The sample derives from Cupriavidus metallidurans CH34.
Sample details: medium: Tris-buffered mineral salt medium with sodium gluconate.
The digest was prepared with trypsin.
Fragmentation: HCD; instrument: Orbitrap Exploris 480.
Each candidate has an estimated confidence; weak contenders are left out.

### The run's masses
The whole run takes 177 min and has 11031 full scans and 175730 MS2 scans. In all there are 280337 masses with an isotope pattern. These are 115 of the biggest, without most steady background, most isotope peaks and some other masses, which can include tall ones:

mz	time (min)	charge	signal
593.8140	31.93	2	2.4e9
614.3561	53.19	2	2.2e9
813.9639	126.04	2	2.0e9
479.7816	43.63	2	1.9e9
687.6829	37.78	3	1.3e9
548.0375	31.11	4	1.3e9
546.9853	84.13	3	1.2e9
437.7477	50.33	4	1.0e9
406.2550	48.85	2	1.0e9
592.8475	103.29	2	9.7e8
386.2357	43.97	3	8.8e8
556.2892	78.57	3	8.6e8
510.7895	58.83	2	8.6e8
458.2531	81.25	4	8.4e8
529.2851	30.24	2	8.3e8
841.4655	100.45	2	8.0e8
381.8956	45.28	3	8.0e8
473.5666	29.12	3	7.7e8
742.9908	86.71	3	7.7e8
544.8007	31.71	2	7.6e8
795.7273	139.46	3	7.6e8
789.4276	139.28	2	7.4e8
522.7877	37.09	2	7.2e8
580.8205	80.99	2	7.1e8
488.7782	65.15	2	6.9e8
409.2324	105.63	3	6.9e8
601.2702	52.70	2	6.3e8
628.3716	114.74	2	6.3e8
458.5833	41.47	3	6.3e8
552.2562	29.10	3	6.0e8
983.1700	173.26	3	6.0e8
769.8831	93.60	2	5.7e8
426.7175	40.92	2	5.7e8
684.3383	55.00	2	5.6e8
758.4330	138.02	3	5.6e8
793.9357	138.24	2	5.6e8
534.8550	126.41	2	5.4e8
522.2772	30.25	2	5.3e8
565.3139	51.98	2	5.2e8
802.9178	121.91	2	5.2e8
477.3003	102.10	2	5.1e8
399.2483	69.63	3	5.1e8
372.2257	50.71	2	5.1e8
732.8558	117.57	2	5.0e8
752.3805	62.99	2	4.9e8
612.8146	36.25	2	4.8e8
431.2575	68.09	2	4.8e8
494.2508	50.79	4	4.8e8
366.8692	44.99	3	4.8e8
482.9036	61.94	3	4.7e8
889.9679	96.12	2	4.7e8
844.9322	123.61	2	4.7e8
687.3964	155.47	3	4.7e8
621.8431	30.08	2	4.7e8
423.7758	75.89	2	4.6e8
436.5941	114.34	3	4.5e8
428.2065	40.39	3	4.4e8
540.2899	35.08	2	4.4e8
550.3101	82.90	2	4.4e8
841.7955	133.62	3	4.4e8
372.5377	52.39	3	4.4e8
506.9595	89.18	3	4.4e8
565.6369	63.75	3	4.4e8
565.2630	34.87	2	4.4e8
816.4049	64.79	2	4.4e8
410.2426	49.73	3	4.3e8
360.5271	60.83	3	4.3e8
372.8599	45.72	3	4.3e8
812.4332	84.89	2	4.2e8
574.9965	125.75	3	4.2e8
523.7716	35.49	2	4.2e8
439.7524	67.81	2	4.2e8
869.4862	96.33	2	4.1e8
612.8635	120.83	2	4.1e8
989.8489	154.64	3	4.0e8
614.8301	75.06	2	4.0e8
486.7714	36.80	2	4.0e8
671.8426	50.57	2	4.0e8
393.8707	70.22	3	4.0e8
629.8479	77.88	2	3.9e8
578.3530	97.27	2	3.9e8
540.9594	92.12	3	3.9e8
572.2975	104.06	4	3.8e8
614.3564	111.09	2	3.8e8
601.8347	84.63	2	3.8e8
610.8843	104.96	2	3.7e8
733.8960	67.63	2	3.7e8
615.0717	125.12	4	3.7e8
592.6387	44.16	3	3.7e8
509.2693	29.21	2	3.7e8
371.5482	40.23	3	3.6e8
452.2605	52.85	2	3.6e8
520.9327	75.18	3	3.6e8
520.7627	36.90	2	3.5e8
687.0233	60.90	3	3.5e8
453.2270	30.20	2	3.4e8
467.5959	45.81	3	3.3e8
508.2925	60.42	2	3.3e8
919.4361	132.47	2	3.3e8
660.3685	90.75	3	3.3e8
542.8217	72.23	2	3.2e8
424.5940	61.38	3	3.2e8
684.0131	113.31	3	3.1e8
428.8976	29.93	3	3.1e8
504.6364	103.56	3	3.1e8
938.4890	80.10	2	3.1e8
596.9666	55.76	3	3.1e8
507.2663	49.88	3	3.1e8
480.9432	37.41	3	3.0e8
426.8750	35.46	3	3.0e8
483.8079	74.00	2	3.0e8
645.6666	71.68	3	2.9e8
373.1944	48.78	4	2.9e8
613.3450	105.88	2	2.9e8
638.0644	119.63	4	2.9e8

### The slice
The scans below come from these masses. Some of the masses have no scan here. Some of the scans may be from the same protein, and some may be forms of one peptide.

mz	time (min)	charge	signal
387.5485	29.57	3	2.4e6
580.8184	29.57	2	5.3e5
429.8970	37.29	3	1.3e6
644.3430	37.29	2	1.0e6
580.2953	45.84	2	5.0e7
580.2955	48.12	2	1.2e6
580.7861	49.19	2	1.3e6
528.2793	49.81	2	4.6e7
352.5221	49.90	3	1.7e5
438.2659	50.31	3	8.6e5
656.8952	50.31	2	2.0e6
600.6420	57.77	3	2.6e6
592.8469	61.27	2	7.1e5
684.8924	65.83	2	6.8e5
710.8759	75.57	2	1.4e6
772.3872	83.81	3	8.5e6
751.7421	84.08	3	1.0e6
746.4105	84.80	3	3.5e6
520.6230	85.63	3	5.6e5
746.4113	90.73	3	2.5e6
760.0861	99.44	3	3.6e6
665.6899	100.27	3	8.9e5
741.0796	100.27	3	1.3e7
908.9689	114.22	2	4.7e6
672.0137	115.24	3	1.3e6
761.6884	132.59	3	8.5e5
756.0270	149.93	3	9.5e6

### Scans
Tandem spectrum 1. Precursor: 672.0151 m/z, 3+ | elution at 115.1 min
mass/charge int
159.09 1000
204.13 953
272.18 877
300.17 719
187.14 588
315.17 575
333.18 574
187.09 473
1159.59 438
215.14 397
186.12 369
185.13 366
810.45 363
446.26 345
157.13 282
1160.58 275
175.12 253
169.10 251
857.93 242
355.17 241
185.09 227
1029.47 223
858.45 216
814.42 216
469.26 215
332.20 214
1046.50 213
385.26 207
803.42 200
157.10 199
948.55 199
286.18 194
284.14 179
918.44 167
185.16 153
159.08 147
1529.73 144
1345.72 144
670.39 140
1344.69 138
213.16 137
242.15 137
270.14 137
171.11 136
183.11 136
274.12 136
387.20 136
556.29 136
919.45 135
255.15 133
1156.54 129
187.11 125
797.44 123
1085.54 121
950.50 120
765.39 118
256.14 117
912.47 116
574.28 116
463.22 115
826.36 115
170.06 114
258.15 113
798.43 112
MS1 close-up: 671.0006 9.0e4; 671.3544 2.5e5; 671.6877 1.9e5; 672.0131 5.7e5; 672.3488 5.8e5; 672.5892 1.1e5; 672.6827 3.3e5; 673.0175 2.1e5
Ranking:
- LWSPWK(+57.02)LQDDELIEGK (prob. 70%)
Source protein: 5-methyltetrahydropteroyltriglutamate-homocysteine methyltransferase (metE, Q1LD42), if the peptide is right
What each peak is:
mz,ion
157.10,SP-CO internal
159.09,immonium W
185.09,SP internal
186.12,y2-H2O
187.11,y2-NH3
204.13,y2
242.15,LQ internal
256.14,PW-CO internal
272.18,a2
274.12,WS internal
284.14,PW internal
300.17,b2
315.17,y3-H2O
333.18,y3
387.20,b3
446.26,y4
469.26,PWK(+57.02) internal
556.29,SPWK(+57.02) internal
803.42,y7
814.42,y13(2+)
857.93,y14(2+)
918.44,y8
1029.47,y9-NH3
1046.50,y9
1159.59,y10
1344.69,y11

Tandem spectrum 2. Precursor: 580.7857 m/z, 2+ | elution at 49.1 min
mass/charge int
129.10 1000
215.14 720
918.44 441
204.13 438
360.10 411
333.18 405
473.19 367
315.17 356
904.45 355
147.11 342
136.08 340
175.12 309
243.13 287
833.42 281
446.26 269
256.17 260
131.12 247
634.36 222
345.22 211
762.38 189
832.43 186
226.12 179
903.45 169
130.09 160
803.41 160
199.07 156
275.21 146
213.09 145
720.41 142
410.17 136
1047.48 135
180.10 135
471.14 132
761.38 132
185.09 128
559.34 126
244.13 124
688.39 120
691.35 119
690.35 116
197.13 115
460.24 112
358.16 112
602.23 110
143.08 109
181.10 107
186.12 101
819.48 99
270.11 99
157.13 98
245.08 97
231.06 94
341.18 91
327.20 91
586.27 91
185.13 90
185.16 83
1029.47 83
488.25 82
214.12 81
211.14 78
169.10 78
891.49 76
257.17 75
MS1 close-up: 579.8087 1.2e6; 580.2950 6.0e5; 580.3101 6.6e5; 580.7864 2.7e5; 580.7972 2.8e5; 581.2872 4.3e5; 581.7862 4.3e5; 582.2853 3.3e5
Ranking:
- LQ(+0.98)DDELIEGK (prob. 99%)
Source protein: 5-methyltetrahydropteroyltriglutamate-homocysteine methyltransferase (metE, Q1LD42)
What each peak is:
mz,ion
129.10,y1-H2O
130.09,y1-NH3
147.11,y1
186.12,y2-H2O
204.13,y2
215.14,a2
243.13,b2
315.17,y3-H2O
333.18,y3
358.16,b3
360.10,Q(+0.98)DD internal
446.26,y4
473.19,b4
559.34,y5
602.23,b5
688.39,y6
803.41,y7
918.44,y8
1029.47,y9-H2O
1047.48,y9

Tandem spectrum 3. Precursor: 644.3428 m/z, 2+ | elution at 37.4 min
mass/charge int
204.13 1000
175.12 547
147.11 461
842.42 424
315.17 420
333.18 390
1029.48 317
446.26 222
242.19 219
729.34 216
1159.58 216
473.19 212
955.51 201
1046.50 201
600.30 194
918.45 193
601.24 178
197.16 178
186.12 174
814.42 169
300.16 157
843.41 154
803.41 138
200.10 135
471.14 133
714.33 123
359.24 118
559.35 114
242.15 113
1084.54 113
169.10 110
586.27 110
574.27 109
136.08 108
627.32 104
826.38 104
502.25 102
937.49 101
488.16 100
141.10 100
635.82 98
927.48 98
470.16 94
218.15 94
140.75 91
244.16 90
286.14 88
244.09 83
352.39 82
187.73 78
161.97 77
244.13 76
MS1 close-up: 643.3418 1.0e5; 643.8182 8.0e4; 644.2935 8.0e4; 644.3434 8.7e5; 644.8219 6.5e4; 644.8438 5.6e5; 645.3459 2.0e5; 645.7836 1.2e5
Against scan 2, this peptide measures about 127.11 Da heavier. The peaks in common include scan 2's y1, y2, y3, y4, y5, y7 and y8. Moved by the same mass: that scan's b4 to 600.30 (b5 here), b5 to 729.34 (b6 here).
Ranking:
- KLQDDELIEGK (prob. 99%)
Source protein: 5-methyltetrahydropteroyltriglutamate-homocysteine methyltransferase (metE, Q1LD42)
What each peak is:
mz,ion
147.11,y1
186.12,y2-H2O
204.13,y2
242.15,LQ internal
242.19,b2
244.09,QD internal
300.16,IEG internal
315.17,y3-H2O
333.18,y3
446.26,y4
473.19,DDEL internal
559.35,y5
600.30,b5
635.82,p-NH3(2+)
729.34,b6
803.41,y7
814.42,a7
842.42,b7
918.45,y8
937.49,b8-H2O
955.51,b8
1029.48,y9-NH3
1046.50,y9
1084.54,b9
1159.58,y10

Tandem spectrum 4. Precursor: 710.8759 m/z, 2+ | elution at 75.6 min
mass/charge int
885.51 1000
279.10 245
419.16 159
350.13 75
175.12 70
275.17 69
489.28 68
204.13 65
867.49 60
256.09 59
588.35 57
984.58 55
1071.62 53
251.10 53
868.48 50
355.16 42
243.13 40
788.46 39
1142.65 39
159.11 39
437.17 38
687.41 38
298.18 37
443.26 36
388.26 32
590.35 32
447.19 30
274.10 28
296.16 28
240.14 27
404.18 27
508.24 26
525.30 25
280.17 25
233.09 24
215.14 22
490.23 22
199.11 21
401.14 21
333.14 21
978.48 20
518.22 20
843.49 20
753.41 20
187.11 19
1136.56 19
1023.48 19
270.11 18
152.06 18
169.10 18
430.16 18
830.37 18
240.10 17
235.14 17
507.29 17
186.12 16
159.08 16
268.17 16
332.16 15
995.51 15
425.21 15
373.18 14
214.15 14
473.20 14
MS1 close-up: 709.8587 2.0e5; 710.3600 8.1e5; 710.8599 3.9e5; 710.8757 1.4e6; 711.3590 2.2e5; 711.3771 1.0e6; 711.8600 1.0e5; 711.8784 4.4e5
Ranking:
- YDASVPTVVGAVSR (prob. 99%)
Source protein: 5-methyltetrahydropteroyltriglutamate-homocysteine methyltransferase (metE, Q1LD42)
What each peak is:
mz,ion
159.08,AS internal
159.11,SV-CO internal
169.10,SV-H2O internal
175.12,y1
187.11,SV internal
199.11,PT internal
251.10,a2
256.09,DAS-H2O internal
274.10,DAS internal
279.10,b2
280.17,VPT-H2O internal
298.18,VPT internal
350.13,b3
419.16,b4-H2O
437.17,b4
443.26,y9(2+)
489.28,y5
518.22,b5-H2O
525.30,PTVVGA internal
588.35,y6
687.41,y7
788.46,y8
868.48,y9-NH3
885.51,y9
984.58,y10
1071.62,y11
1142.65,y12

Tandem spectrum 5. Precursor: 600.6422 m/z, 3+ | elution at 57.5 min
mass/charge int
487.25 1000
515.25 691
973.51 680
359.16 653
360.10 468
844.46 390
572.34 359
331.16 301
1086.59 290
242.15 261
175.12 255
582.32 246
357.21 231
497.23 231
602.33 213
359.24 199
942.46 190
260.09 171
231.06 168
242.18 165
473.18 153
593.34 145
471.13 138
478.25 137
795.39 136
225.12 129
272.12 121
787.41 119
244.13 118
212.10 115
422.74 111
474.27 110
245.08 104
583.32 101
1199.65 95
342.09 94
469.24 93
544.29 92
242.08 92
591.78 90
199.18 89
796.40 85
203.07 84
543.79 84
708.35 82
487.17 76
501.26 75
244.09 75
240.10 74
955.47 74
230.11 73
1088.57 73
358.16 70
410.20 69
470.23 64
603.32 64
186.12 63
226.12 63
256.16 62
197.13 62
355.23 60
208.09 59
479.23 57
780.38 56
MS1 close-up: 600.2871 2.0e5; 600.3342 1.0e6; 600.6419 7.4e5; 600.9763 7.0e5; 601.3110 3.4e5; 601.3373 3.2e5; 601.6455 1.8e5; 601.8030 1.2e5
Ranking:
- LQDDELIEGK(+57.02)QDALR (prob. 75%)
Source protein: 5-methyltetrahydropteroyltriglutamate-homocysteine methyltransferase (metE, Q1LD42), if the peptide is right
What each peak is:
mz,ion
175.12,y1
225.12,b2-NH3
242.15,b2
342.09,DDE-H2O internal
358.16,DEL internal
359.24,y3
360.10,DDE internal
422.74,y7(2+)
473.18,DDEL internal
474.27,y4
478.25,y8-H2O(2+)
487.25,y8(2+)
543.79,y9(2+)
544.29,y9(2+) 13C
602.33,y5
844.46,y7
973.51,y8
1086.59,y9

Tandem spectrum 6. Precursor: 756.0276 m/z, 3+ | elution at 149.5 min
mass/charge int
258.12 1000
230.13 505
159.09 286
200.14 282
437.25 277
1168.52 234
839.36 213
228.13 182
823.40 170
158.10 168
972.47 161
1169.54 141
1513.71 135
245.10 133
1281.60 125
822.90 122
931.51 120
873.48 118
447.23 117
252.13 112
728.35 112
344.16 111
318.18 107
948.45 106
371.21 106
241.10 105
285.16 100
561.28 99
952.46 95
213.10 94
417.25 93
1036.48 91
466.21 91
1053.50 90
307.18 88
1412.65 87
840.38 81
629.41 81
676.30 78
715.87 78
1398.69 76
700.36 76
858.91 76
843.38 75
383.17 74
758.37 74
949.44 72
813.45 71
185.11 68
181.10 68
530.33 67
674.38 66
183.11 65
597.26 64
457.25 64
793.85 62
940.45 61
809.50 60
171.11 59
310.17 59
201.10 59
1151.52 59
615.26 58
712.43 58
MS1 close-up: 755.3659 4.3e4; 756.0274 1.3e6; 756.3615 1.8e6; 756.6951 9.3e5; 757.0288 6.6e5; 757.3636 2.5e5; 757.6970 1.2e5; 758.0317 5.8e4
Ranking:
- WALPGPMTMIDTLYDNHYK (prob. 99%)
Source protein: 5-methyltetrahydropteroyltriglutamate-homocysteine methyltransferase (metE, Q1LD42)
What each peak is:
mz,ion
159.09,immonium W
230.13,a2
252.13,PGP internal
258.12,b2
310.17,y2
371.21,b3
383.17,PGPM internal
447.23,y3
561.28,y4
615.26,PGPMTM internal
676.30,y5
839.36,y6
948.45,y16(2+)
952.46,y7
1036.48,y8-NH3
1053.50,y8
1151.52,y9-NH3
1168.52,y9
1281.60,y10
1412.65,y11
1513.71,y12

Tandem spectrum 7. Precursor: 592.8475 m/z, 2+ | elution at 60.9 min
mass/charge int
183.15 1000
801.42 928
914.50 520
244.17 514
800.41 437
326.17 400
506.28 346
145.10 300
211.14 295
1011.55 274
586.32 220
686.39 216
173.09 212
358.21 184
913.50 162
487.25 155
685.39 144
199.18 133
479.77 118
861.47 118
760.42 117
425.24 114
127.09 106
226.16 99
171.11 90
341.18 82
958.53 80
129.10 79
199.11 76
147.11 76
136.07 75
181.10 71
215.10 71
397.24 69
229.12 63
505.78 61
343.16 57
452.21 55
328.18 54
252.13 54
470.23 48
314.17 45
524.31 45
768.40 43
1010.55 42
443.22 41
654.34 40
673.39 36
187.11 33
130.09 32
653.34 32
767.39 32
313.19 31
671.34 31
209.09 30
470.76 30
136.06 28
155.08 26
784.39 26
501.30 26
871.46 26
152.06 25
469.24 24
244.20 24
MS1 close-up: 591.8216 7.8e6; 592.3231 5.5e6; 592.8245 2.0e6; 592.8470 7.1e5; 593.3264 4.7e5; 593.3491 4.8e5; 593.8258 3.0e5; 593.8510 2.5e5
Ranking:
- LLPTSTAGSLPK (prob. 90%)
Source protein: 5-methyltetrahydropteroyltriglutamate-homocysteine methyltransferase (metE, Q1LD42)
What each peak is:
mz,ion
129.10,y1-H2O
130.09,y1-NH3
147.11,y1
199.18,a2
226.16,y2-H2O
244.17,y2
470.76,y10-H2O(2+)
479.77,y10(2+)
501.30,y5
673.39,y7
760.42,y8
861.47,y9
958.53,y10

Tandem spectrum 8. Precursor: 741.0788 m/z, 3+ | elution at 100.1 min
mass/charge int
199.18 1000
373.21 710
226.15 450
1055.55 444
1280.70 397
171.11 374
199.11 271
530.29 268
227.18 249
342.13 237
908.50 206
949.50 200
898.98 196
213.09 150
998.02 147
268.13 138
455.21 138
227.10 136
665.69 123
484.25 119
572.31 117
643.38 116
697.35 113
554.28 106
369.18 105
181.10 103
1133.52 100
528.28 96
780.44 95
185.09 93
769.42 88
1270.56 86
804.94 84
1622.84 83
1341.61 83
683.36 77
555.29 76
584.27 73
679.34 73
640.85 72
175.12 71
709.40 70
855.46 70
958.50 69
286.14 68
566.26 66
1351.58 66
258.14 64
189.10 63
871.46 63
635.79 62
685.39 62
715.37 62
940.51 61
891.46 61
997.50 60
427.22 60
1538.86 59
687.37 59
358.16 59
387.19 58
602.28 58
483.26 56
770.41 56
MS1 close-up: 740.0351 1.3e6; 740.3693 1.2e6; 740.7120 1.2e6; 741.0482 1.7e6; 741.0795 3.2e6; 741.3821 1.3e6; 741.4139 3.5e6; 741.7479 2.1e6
Ranking:
- LLPTSTAGSLPKPSWLAQPEK (prob. 99%)
Source protein: 5-methyltetrahydropteroyltriglutamate-homocysteine methyltransferase (metE, Q1LD42)
What each peak is:
mz,ion
171.11,PT-CO internal
181.10,PT-H2O internal
185.09,PS internal
199.11,PT internal
199.18,a2
226.15,PK internal
227.10,PE internal
227.18,b2
258.14,y2-H2O
268.13,PTS-H2O internal
286.14,PTS internal
373.21,y3
387.19,PTST internal
483.26,y4-H2O
484.25,y4-NH3
528.28,y9(2+)
555.29,PSWLA internal
572.31,y5
640.85,y11(2+)
665.69,y19(3+)
685.39,y6
709.40,PKPSWL internal
769.42,y14(2+)
804.94,y15(2+)
855.46,y16(2+)
871.46,y7
898.98,y17(2+)
940.51,y18-H2O(2+)
949.50,y18(2+)
958.50,y8
998.02,y19(2+)
1055.55,y9
1280.70,y11
Probable co-eluting peptide: ILPDEIVVAHDEMDLPAGSAK [z=3] - y6 530.29, y11 1133.52, y12 1270.56, y13 1341.61

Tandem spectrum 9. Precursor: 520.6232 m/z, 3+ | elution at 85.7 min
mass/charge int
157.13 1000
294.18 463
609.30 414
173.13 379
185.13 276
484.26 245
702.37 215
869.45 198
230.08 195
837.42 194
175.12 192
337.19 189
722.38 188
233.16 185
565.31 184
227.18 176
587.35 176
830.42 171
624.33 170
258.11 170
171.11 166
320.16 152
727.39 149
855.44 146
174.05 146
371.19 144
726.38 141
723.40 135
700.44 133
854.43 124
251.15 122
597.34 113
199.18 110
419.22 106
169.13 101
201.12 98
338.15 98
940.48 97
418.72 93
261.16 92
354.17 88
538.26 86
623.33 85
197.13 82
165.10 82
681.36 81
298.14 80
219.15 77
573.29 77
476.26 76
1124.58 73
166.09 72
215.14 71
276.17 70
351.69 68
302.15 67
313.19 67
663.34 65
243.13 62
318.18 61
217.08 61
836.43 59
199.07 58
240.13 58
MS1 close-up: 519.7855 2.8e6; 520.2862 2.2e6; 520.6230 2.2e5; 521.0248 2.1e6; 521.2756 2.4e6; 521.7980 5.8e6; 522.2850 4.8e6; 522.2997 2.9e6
Ranking: none found

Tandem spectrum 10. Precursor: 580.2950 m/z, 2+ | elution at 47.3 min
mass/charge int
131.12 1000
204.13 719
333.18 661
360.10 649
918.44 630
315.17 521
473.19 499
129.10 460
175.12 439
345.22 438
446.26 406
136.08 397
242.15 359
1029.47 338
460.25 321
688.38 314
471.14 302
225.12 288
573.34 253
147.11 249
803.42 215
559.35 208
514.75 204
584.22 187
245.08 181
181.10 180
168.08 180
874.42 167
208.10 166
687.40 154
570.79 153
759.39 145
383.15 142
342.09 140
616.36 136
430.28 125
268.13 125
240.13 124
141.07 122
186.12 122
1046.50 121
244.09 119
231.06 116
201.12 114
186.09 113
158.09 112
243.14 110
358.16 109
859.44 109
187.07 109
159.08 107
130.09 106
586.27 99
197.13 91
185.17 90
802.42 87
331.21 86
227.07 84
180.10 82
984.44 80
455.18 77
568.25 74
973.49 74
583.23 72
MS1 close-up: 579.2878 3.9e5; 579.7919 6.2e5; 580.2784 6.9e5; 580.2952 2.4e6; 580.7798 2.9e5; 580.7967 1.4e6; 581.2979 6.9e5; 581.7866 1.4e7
Against scan 2, the neutral mass is about 0.98 Da lighter. The peaks in common include that scan's y1, y2, y3, y4, y5, y7 and y8. Shifted by that mass: scan 2's b2 to 242.15, y9 to 1046.50.
Ranking:
- LQDDELIEGK (prob. 99%)
Source protein: 5-methyltetrahydropteroyltriglutamate-homocysteine methyltransferase (metE, Q1LD42)
What each peak is:
mz,ion
129.10,y1-H2O
130.09,y1-NH3
147.11,y1
186.12,y2-H2O
204.13,y2
225.12,b2-NH3
242.15,b2
315.17,y3-H2O
333.18,y3
342.09,DDE-H2O internal
358.16,DEL internal
360.10,DDE internal
446.26,y4
455.18,b4-NH3
473.19,DDEL internal
514.75,y9-H2O(2+)
559.35,y5
584.22,b5-NH3
803.42,y7
918.44,y8
1029.47,y9-NH3
1046.50,y9

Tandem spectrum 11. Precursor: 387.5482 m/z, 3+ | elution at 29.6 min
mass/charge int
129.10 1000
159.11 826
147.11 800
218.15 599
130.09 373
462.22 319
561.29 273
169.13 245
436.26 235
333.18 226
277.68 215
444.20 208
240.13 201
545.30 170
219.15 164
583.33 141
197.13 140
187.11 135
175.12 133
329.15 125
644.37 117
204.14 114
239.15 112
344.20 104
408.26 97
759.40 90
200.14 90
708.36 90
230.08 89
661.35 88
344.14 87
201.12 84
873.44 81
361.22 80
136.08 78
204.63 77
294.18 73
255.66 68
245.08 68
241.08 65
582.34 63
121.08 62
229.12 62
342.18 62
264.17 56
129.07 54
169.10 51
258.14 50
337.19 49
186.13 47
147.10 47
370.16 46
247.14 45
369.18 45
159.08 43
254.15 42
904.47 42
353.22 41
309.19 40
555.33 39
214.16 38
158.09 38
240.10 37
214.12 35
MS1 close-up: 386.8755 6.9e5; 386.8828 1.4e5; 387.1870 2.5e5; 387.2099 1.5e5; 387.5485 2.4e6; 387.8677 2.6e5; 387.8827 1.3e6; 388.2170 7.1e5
Ranking:
- QKPVFVEDAK (prob. 99%)
Source protein: 5-methyltetrahydropteroyltriglutamate-homocysteine methyltransferase (metE, Q1LD42)
What each peak is:
mz,ion
129.10,y1-H2O
130.09,y1-NH3
147.11,y1
169.10,b3-NH3(2+)
169.13,PV-CO internal
197.13,PV internal
200.14,y2-H2O
201.12,y2-NH3
218.15,y2
219.15,VF-CO internal
229.12,VE internal
239.15,b2-H2O
240.13,b2-NH3
245.08,ED internal
247.14,VF internal
333.18,y3
337.19,b3-NH3
344.14,VED internal
344.20,PVF internal
436.26,b4-NH3
462.22,y4
561.29,y5
582.34,b5-H2O
708.36,y6
904.47,y8

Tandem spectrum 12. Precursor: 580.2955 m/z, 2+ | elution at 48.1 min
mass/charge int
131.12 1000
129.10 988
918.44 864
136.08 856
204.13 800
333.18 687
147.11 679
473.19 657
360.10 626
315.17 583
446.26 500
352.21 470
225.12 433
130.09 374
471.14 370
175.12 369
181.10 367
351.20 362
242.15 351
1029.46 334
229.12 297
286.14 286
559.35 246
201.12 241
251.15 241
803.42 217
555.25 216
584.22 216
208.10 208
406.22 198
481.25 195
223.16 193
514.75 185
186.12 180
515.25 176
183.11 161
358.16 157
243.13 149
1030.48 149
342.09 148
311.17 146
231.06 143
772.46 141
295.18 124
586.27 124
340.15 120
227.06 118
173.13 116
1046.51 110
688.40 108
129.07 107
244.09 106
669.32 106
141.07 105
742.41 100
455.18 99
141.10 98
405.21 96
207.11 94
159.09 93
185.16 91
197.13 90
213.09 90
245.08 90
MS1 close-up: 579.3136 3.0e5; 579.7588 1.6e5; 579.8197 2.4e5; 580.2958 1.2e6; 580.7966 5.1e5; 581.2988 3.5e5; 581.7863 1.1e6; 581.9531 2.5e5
The same precursor as scan 10. Recurring here: scan 10's y1, y2, y3, y4, y5, y7, y8 and y9.
Ranking:
- LQDDELIEGK (prob. 99%)
Source protein: 5-methyltetrahydropteroyltriglutamate-homocysteine methyltransferase (metE, Q1LD42)
What each peak is:
mz,ion
129.10,y1-H2O
130.09,y1-NH3
147.11,y1
186.12,y2-H2O
204.13,y2
225.12,b2-NH3
242.15,b2
315.17,y3-H2O
333.18,y3
340.15,b3-NH3
342.09,DDE-H2O internal
358.16,DEL internal
360.10,DDE internal
446.26,y4
455.18,b4-NH3
473.19,DDEL internal
514.75,y9-H2O(2+)
515.25,y9-NH3(2+)
559.35,y5
584.22,b5-NH3
688.40,y6
803.42,y7
918.44,y8
1029.46,y9-NH3
1046.51,y9

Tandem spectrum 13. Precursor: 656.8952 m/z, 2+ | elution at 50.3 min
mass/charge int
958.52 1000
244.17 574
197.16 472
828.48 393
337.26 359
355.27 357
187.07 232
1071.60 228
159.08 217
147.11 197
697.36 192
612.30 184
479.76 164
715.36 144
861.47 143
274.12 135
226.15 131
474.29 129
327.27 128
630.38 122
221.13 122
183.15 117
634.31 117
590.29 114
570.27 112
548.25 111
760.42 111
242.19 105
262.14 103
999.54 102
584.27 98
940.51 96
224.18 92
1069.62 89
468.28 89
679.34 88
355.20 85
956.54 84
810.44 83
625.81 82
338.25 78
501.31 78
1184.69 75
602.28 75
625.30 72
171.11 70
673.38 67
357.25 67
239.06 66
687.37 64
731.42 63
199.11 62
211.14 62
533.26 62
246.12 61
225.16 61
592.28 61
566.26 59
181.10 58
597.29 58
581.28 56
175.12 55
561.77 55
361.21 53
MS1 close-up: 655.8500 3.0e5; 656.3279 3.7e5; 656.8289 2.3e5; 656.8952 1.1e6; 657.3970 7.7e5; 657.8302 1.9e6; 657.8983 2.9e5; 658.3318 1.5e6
Compared with scan 7, this peptide measures about 128.10 Da heavier. The peaks in common include scan 7's y1, y2, y5, y7, y8, y9, y10 and y10(2+).
Ranking:
- KLLPTSTAGSLPK (prob. 99%)
Source protein: 5-methyltetrahydropteroyltriglutamate-homocysteine methyltransferase (metE, Q1LD42)
What each peak is:
mz,ion
147.11,y1
171.11,PT-CO internal
181.10,PT-H2O internal
183.15,LP-CO internal
199.11,PT internal
211.14,LP internal
224.18,b2-H2O
225.16,b2-NH3
226.15,y2-H2O
242.19,b2
244.17,y2
327.27,a3
337.26,b3-H2O
338.25,b3-NH3
355.20,GSLP internal
355.27,b3
357.25,y3
479.76,y10(2+)
501.31,y5
673.38,y7
760.42,y8
861.47,y9
940.51,y10-H2O
956.54,b10
958.52,y10
1069.62,b11
1071.60,y11
1184.69,y12

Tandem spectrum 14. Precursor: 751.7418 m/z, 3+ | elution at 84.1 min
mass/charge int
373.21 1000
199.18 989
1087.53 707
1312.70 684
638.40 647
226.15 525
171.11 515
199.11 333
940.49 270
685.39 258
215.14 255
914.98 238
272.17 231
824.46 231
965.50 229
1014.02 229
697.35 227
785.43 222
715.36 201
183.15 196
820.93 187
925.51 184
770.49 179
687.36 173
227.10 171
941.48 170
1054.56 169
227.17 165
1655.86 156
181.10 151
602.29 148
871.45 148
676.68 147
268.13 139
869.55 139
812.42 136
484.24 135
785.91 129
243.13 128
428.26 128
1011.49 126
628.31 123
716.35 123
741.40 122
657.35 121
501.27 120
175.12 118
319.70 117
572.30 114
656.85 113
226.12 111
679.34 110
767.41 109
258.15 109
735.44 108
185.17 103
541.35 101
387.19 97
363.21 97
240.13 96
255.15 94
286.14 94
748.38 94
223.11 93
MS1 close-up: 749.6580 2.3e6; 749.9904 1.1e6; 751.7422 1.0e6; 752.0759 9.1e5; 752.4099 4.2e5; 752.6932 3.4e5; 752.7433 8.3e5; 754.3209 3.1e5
Against scan 8, the neutral mass is about 31.99 Da heavier. Recurring here: scan 8's b2, y3, y5 and y6. Shifted by that mass, divided by the ion's charge: that scan's y9 to 1087.53, y11 to 1312.70, y11(2+) to 656.85, y14(2+) to 785.43, y15(2+) to 820.93.
Ranking:
- LLPTSTAGSLPKPSW(+31.99)LAQPEK (prob. 85%)
Source protein: 5-methyltetrahydropteroyltriglutamate-homocysteine methyltransferase (metE, Q1LD42)
What each peak is:
mz,ion
171.11,PT-CO internal
181.10,PT-H2O internal
199.11,PT internal
199.18,a2
226.12,QP internal
226.15,PK internal
227.10,PE internal
227.17,b2
258.15,y2-H2O
268.13,PTS-H2O internal
286.14,PTS internal
373.21,y3
484.24,y4-NH3
501.27,y4
572.30,y5
656.85,y11(2+)
657.35,y11(2+) 13C
685.39,y6
741.40,PKPSW(+31.99)L internal
748.38,y13-NH3(2+)
785.43,y14(2+)
812.42,y15-NH3(2+)
820.93,y15(2+)
871.45,y16(2+)
914.98,y17(2+)
965.50,y18(2+)
1014.02,y19(2+)
1087.53,y9
1312.70,y11

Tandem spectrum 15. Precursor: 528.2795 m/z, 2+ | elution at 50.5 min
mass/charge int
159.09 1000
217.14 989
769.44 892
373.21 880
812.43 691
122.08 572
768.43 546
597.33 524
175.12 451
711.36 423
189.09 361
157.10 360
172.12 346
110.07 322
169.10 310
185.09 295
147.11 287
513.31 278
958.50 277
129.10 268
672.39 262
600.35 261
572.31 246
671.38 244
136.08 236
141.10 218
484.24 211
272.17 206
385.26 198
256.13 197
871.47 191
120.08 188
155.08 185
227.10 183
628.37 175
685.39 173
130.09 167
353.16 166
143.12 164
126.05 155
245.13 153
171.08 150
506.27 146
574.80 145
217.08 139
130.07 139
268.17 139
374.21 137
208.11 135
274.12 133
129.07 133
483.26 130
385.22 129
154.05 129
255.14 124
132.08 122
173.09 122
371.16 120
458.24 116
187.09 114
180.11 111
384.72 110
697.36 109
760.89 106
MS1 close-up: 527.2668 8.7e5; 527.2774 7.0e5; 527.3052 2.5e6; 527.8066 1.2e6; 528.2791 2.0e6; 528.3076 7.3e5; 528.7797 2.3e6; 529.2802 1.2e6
Relative to scan 8, this peptide measures about 1165.67 Da lighter. Recurring here: that scan's y3, y5, y6, y7 and y8.
Ranking:
- PSWLAQPEK (prob. 99%)
Source protein: 5-methyltetrahydropteroyltriglutamate-homocysteine methyltransferase (metE, Q1LD42)
What each peak is:
mz,ion
129.10,y1-H2O
130.09,y1-NH3
147.11,y1
157.10,a2
159.09,immonium W
185.09,b2
353.16,b3-H2O
373.21,y3
458.24,SWLA internal
483.26,y4-H2O
484.24,y4-NH3
572.31,y5
685.39,y6
871.47,y7
958.50,y8

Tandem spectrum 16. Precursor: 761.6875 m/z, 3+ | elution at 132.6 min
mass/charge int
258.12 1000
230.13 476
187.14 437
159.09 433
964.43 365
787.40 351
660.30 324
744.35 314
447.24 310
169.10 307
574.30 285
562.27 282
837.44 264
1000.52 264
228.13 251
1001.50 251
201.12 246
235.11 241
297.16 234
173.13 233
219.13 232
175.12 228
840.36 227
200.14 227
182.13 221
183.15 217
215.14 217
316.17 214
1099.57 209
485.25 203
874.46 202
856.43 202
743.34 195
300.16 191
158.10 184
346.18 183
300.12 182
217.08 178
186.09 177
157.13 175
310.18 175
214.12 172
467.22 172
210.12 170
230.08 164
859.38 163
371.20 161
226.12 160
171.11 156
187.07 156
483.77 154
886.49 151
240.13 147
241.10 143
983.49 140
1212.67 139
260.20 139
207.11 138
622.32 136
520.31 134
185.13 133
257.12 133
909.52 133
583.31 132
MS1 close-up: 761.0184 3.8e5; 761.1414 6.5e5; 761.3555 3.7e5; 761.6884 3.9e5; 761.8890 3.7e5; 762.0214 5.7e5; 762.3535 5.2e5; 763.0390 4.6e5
Ranking:
- WALPGPMTM(+15.99)IDTLYDN(+0.98)HYK (prob. 35%)
- WALPGPM(+15.99)TMIDTLYDN(+0.98)HYK (prob. 15%)
Source protein: 5-methyltetrahydropteroyltriglutamate-homocysteine methyltransferase (metE, Q1LD42), if the peptide is right
What each peak is, taking the likeliest candidate:
mz,ion
159.09,immonium W
230.13,a2
258.12,b2
310.18,y2
371.20,b3
447.24,y3
562.27,y4
840.36,y6

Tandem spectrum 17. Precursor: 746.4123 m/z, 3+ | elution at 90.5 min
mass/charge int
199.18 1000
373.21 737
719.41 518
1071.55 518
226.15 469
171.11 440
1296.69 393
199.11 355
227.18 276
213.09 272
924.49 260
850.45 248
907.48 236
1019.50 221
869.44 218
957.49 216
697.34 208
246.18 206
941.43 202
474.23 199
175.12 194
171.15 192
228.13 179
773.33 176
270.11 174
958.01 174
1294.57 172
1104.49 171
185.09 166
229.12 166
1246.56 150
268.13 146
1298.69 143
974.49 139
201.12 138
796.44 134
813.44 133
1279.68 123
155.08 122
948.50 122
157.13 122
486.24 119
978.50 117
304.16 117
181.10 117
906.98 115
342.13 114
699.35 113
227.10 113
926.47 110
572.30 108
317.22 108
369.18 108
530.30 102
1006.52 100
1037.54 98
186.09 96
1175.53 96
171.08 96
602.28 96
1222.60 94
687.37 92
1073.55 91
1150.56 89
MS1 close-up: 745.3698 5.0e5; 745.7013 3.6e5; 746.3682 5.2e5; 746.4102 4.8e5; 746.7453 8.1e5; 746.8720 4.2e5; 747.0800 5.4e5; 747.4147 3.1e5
Ranking:
- LLPTSTAGSLPKPSW(+15.99)LAQPEK (prob. 40%)
Source protein: 5-methyltetrahydropteroyltriglutamate-homocysteine methyltransferase (metE, Q1LD42), if the peptide is right
What each peak is:
mz,ion
199.18,a2
227.18,b2
373.21,y3
474.23,SW(+15.99)LA internal
572.30,y5
699.35,PSW(+15.99)LAQ internal
869.44,y7-H2O
906.98,y17(2+)
907.48,y17(2+) 13C
924.49,b18-NH3(2+)
948.50,y18-H2O(2+)
957.49,y18(2+)
974.49,y8
1037.54,b20-NH3(2+)
1071.55,y9
1279.68,y11-NH3
1296.69,y11

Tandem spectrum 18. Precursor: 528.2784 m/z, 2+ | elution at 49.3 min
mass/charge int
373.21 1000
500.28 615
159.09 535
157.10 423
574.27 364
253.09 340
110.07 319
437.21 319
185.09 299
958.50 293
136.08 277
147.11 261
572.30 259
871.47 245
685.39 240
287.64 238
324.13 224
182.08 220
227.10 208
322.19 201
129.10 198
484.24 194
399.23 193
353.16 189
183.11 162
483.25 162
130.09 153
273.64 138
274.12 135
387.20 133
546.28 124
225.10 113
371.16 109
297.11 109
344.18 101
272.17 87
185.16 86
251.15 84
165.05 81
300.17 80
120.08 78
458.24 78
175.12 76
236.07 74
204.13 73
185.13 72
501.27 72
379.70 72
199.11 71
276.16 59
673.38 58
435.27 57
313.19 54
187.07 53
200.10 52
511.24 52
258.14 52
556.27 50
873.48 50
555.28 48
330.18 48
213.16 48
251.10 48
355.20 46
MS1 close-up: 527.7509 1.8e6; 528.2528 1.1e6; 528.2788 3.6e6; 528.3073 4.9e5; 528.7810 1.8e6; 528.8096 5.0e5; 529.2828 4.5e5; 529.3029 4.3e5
The same precursor as scan 15. Recurring here: that scan's b2, y1, y3, y5, y6, y7 and y8.
Ranking:
- PSWLAQPEK (prob. 99%)
Source protein: 5-methyltetrahydropteroyltriglutamate-homocysteine methyltransferase (metE, Q1LD42)
What each peak is:
mz,ion
129.10,y1-H2O
130.09,y1-NH3
147.11,y1
157.10,a2
159.09,immonium W
185.09,b2
199.11,PE-CO internal
200.10,AQ internal
227.10,PE internal
258.14,y2-H2O
272.17,WL-CO internal
276.16,y2
300.17,WL internal
313.19,LAQ internal
353.16,b3-H2O
355.20,y3-H2O
373.21,y3
387.20,SWL internal
458.24,SWLA internal
483.25,y4-H2O
484.24,y4-NH3
572.30,y5
685.39,y6
871.47,y7
958.50,y8

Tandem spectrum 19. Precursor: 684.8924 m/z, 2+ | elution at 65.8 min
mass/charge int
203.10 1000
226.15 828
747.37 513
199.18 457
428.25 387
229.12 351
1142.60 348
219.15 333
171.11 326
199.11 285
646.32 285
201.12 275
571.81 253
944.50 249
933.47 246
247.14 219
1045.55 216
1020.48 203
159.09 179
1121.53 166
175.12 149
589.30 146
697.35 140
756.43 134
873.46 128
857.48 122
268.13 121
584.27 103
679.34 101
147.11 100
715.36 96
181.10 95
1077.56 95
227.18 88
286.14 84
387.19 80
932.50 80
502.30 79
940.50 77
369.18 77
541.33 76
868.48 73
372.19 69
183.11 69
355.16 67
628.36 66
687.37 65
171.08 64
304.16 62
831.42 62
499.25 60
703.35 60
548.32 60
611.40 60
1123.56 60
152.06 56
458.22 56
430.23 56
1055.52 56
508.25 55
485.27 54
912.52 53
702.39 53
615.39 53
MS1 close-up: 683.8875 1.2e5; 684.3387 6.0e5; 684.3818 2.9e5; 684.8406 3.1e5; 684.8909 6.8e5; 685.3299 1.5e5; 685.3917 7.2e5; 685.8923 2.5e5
Relative to scan 7, this peptide measures about 184.09 Da heavier. Moved by the same mass: scan 7's y2 to 428.25 (y4 here), y7 to 857.48 (y9 here), y8 to 944.50 (y10 here), y9 to 1045.55 (y11 here), y10 to 1142.60 (y12 here).
Ranking:
- LLPTSTAGSLPKPS (prob. 99%)
Source protein: 5-methyltetrahydropteroyltriglutamate-homocysteine methyltransferase (metE, Q1LD42)
What each peak is:
mz,ion
199.18,a2
203.10,y2
227.18,b2
268.13,PTS-H2O internal
286.14,PTS internal
428.25,y4
458.22,PTSTA internal
541.33,y5
571.81,y12(2+)
756.43,y8
857.48,y9
944.50,y10
1045.55,y11
1142.60,y12

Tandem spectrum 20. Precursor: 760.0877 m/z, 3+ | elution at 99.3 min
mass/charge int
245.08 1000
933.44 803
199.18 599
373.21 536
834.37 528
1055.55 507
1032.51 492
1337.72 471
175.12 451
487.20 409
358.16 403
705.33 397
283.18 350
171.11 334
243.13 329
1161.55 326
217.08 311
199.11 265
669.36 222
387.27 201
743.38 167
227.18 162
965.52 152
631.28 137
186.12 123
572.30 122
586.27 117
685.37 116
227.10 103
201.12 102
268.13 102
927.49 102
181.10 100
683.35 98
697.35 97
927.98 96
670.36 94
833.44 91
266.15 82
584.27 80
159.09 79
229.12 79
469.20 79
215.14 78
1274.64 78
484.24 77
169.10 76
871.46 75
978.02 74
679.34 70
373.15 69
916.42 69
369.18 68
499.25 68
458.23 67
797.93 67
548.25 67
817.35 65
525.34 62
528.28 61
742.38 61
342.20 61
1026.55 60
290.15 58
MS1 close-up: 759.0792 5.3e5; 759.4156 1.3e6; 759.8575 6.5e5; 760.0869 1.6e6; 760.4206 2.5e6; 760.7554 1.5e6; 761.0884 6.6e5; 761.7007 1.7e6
Compared with scan 8, the neutral mass is about 57.03 Da heavier. Shared peaks include scan 8's b2, y3, y5, y7, y9 and y9(2+). Moved by the same mass, divided by the ion's charge: that scan's y11 to 1337.72, y11(2+) to 669.36, y14(2+) to 797.93, y15(2+) to 833.44, y17(2+) to 927.49.
Ranking:
- LLPTSTAGSLPK(+57.02)PSWLAQPEK (prob. 75%)
Source protein: 5-methyltetrahydropteroyltriglutamate-homocysteine methyltransferase (metE, Q1LD42), if the peptide is right
What each peak is:
mz,ion
159.09,immonium W
199.18,a2
227.18,b2
373.21,y3
484.24,y4-NH3
528.28,y9(2+)
572.30,y5
669.36,y11(2+)
683.35,PSWLAQ internal
797.93,y14(2+)
833.44,y15(2+)
871.46,y7
927.49,y17(2+)
978.02,y18(2+)
1026.55,y19(2+)
1055.55,y9
1337.72,y11

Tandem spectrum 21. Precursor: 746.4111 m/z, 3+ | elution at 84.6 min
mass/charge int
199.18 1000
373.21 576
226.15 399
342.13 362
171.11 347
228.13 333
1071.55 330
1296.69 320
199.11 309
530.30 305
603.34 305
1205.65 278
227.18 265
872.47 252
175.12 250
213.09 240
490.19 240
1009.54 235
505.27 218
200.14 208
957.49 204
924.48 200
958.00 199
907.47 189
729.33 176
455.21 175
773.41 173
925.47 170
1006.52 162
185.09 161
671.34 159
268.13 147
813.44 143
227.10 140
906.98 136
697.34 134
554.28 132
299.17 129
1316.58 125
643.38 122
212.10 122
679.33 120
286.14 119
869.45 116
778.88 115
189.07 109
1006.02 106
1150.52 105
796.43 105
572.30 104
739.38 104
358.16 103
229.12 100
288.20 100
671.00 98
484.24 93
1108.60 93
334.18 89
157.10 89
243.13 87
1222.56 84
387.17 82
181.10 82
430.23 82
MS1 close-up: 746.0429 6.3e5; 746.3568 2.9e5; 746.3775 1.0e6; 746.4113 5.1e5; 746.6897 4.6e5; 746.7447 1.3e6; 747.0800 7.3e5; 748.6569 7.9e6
Ranking:
- LLPTSTAGSLPKPSW(+15.99)LAQPEK (prob. 35%)
Source protein: 5-methyltetrahydropteroyltriglutamate-homocysteine methyltransferase (metE, Q1LD42), if the peptide is right
What each peak is:
mz,ion
199.18,a2
227.18,b2
268.13,PTS-H2O internal
286.14,PTS internal
373.21,y3
484.24,y4-NH3
572.30,y5
869.45,y7-H2O
906.98,y17(2+)
924.48,b18-NH3(2+)
957.49,y18(2+)
1006.02,y19(2+)
1006.52,y19(2+) 13C
1071.55,y9
1296.69,y11

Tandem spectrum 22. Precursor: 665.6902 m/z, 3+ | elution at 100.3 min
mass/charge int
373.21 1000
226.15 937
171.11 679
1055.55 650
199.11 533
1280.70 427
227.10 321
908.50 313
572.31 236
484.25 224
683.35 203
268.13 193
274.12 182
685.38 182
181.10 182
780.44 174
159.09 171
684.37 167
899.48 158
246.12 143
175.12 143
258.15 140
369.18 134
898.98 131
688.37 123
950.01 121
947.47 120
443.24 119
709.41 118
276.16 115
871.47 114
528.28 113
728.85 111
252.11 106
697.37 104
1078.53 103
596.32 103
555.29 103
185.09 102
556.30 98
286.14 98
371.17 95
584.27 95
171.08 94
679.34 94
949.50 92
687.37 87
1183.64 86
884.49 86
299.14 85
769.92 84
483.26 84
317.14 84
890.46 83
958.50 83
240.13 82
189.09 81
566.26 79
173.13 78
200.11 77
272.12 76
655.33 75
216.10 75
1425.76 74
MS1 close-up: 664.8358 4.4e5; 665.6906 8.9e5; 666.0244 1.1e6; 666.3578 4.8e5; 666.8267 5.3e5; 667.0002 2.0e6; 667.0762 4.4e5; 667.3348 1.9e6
Compared with scan 8, the neutral mass is about 226.17 Da lighter. The two peak together, so the shorter may have broken off the longer in the ion source. The peaks in common include scan 8's y6, y7, y8, y9, y9(2+), y11, y17(2+) and y18(2+).
Ranking:
- PTSTAGSLPKPSWLAQPEK (prob. 99%)
Source protein: 5-methyltetrahydropteroyltriglutamate-homocysteine methyltransferase (metE, Q1LD42)
What each peak is:
mz,ion
159.09,immonium W
171.08,TS-H2O internal
171.11,a2
181.10,b2-H2O
185.09,PS internal
189.09,TS internal
199.11,b2
216.10,AGS internal
226.15,PK internal
227.10,PE internal
246.12,SW-CO internal
258.15,a3
268.13,b3-H2O
274.12,SW internal
276.16,y2
286.14,b3
317.14,STAG internal
369.18,b4-H2O
371.17,PSW internal
373.21,y3
483.26,y4-H2O
484.25,y4-NH3
528.28,y9(2+)
555.29,PSWLA internal
572.31,y5
584.27,b7-H2O
596.32,PKPSW internal
683.35,PSWLAQ internal
685.38,y6
871.47,y7
890.46,y17-NH3(2+)
898.98,y17(2+)
899.48,y17(2+) 13C
949.50,y18(2+)
958.50,y8
1055.55,y9
1183.64,y10
1280.70,y11

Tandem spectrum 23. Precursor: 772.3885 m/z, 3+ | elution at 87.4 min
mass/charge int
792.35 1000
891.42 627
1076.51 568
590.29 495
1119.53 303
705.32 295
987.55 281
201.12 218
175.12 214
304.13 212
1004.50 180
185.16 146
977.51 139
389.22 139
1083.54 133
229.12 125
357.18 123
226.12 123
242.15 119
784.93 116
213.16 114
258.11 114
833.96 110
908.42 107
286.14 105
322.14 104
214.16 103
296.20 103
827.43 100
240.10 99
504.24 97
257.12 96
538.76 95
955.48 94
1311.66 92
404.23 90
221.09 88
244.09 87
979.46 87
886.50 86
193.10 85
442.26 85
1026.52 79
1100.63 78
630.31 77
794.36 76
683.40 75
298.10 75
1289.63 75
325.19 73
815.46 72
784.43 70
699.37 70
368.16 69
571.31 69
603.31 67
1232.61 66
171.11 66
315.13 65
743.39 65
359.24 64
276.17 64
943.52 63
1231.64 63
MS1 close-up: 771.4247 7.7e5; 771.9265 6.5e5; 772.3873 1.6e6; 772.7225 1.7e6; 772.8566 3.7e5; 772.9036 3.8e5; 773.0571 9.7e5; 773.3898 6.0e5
Ranking:
- LSLQEQQQAGIDIVSDGEQTR (prob. 99%)
Source protein: 5-methyltetrahydropteroyltriglutamate-homocysteine methyltransferase (metE, Q1LD42)
What each peak is:
mz,ion
171.11,GI internal
175.12,y1
185.16,IV-CO internal
201.12,b2
213.16,IV internal
214.16,LQ-CO internal
229.12,ID internal
240.10,QE-H2O internal
242.15,LQ internal
257.12,QQ internal
258.11,QE internal
276.17,y2
286.14,GID internal
296.20,b3-H2O
315.13,GEQ internal
357.18,AGID internal
404.23,y3
442.26,b4
571.31,b5
590.29,y5
699.37,b6
705.32,y6
792.35,y7
827.43,b7
891.42,y8
955.48,b8
1004.50,y9
1026.52,b9
1083.54,b10
1119.53,y10
1232.61,y11
1289.63,y12
1311.66,b12
Probable co-eluting peptide: GYTFPATMDSDALR [z=2] - b2 221.09, b3 322.14, y3 359.24, y8 908.42, y10 1076.51

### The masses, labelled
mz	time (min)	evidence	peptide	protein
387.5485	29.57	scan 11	QKPVFVEDAK	metE
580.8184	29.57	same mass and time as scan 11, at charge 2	QKPVFVEDAK	metE
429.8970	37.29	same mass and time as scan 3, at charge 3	KLQDDELIEGK	metE
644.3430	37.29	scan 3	KLQDDELIEGK	metE
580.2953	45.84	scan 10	LQDDELIEGK	metE
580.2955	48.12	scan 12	LQDDELIEGK	metE
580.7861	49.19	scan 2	LQ(+0.98)DDELIEGK	metE
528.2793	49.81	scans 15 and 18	PSWLAQPEK	metE
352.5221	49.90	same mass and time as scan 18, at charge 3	PSWLAQPEK	metE
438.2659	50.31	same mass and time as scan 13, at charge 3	KLLPTSTAGSLPK	metE
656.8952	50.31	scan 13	KLLPTSTAGSLPK	metE
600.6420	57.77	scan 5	LQDDELIEGK(+57.02)QDALR (uncertain)	metE, if the peptide is right
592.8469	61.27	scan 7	LLPTSTAGSLPK	metE
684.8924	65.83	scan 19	LLPTSTAGSLPKPS	metE
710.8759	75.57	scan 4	YDASVPTVVGAVSR	metE
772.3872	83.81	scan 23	LSLQEQQQAGIDIVSDGEQTR	metE
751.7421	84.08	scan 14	LLPTSTAGSLPKPSW(+31.99)LAQPEK	metE
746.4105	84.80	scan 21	LLPTSTAGSLPKPSW(+15.99)LAQPEK (only a guess)	metE, if the peptide is right
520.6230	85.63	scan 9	unlabelled	-
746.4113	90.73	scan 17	LLPTSTAGSLPKPSW(+15.99)LAQPEK (only a guess)	metE, if the peptide is right
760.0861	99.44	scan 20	LLPTSTAGSLPK(+57.02)PSWLAQPEK (uncertain)	metE, if the peptide is right
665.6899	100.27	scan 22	PTSTAGSLPKPSWLAQPEK	metE
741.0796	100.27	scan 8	LLPTSTAGSLPKPSWLAQPEK	metE
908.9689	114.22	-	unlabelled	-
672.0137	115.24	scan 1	LWSPWK(+57.02)LQDDELIEGK (uncertain)	metE, if the peptide is right
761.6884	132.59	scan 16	WALPGPMTM(+15.99)IDTLYDN(+0.98)HYK (only a guess)	metE, if the peptide is right
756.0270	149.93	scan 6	WALPGPMTMIDTLYDNHYK	metE

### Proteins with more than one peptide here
- Scans 2, 3, 4, 6, 7, 8, 10, 11, 12, 13, 14, 15, 18, 19, 22 and 23: 12 peptides of 5-methyltetrahydropteroyltriglutamate-homocysteine methyltransferase (metE, Q1LD42). These scans cover residues 3-24, 30-40, 46-66, 94-117 and 129-147 of its 342 residues. Scans 1, 5, 16, 17, 20 and 21 may belong here too.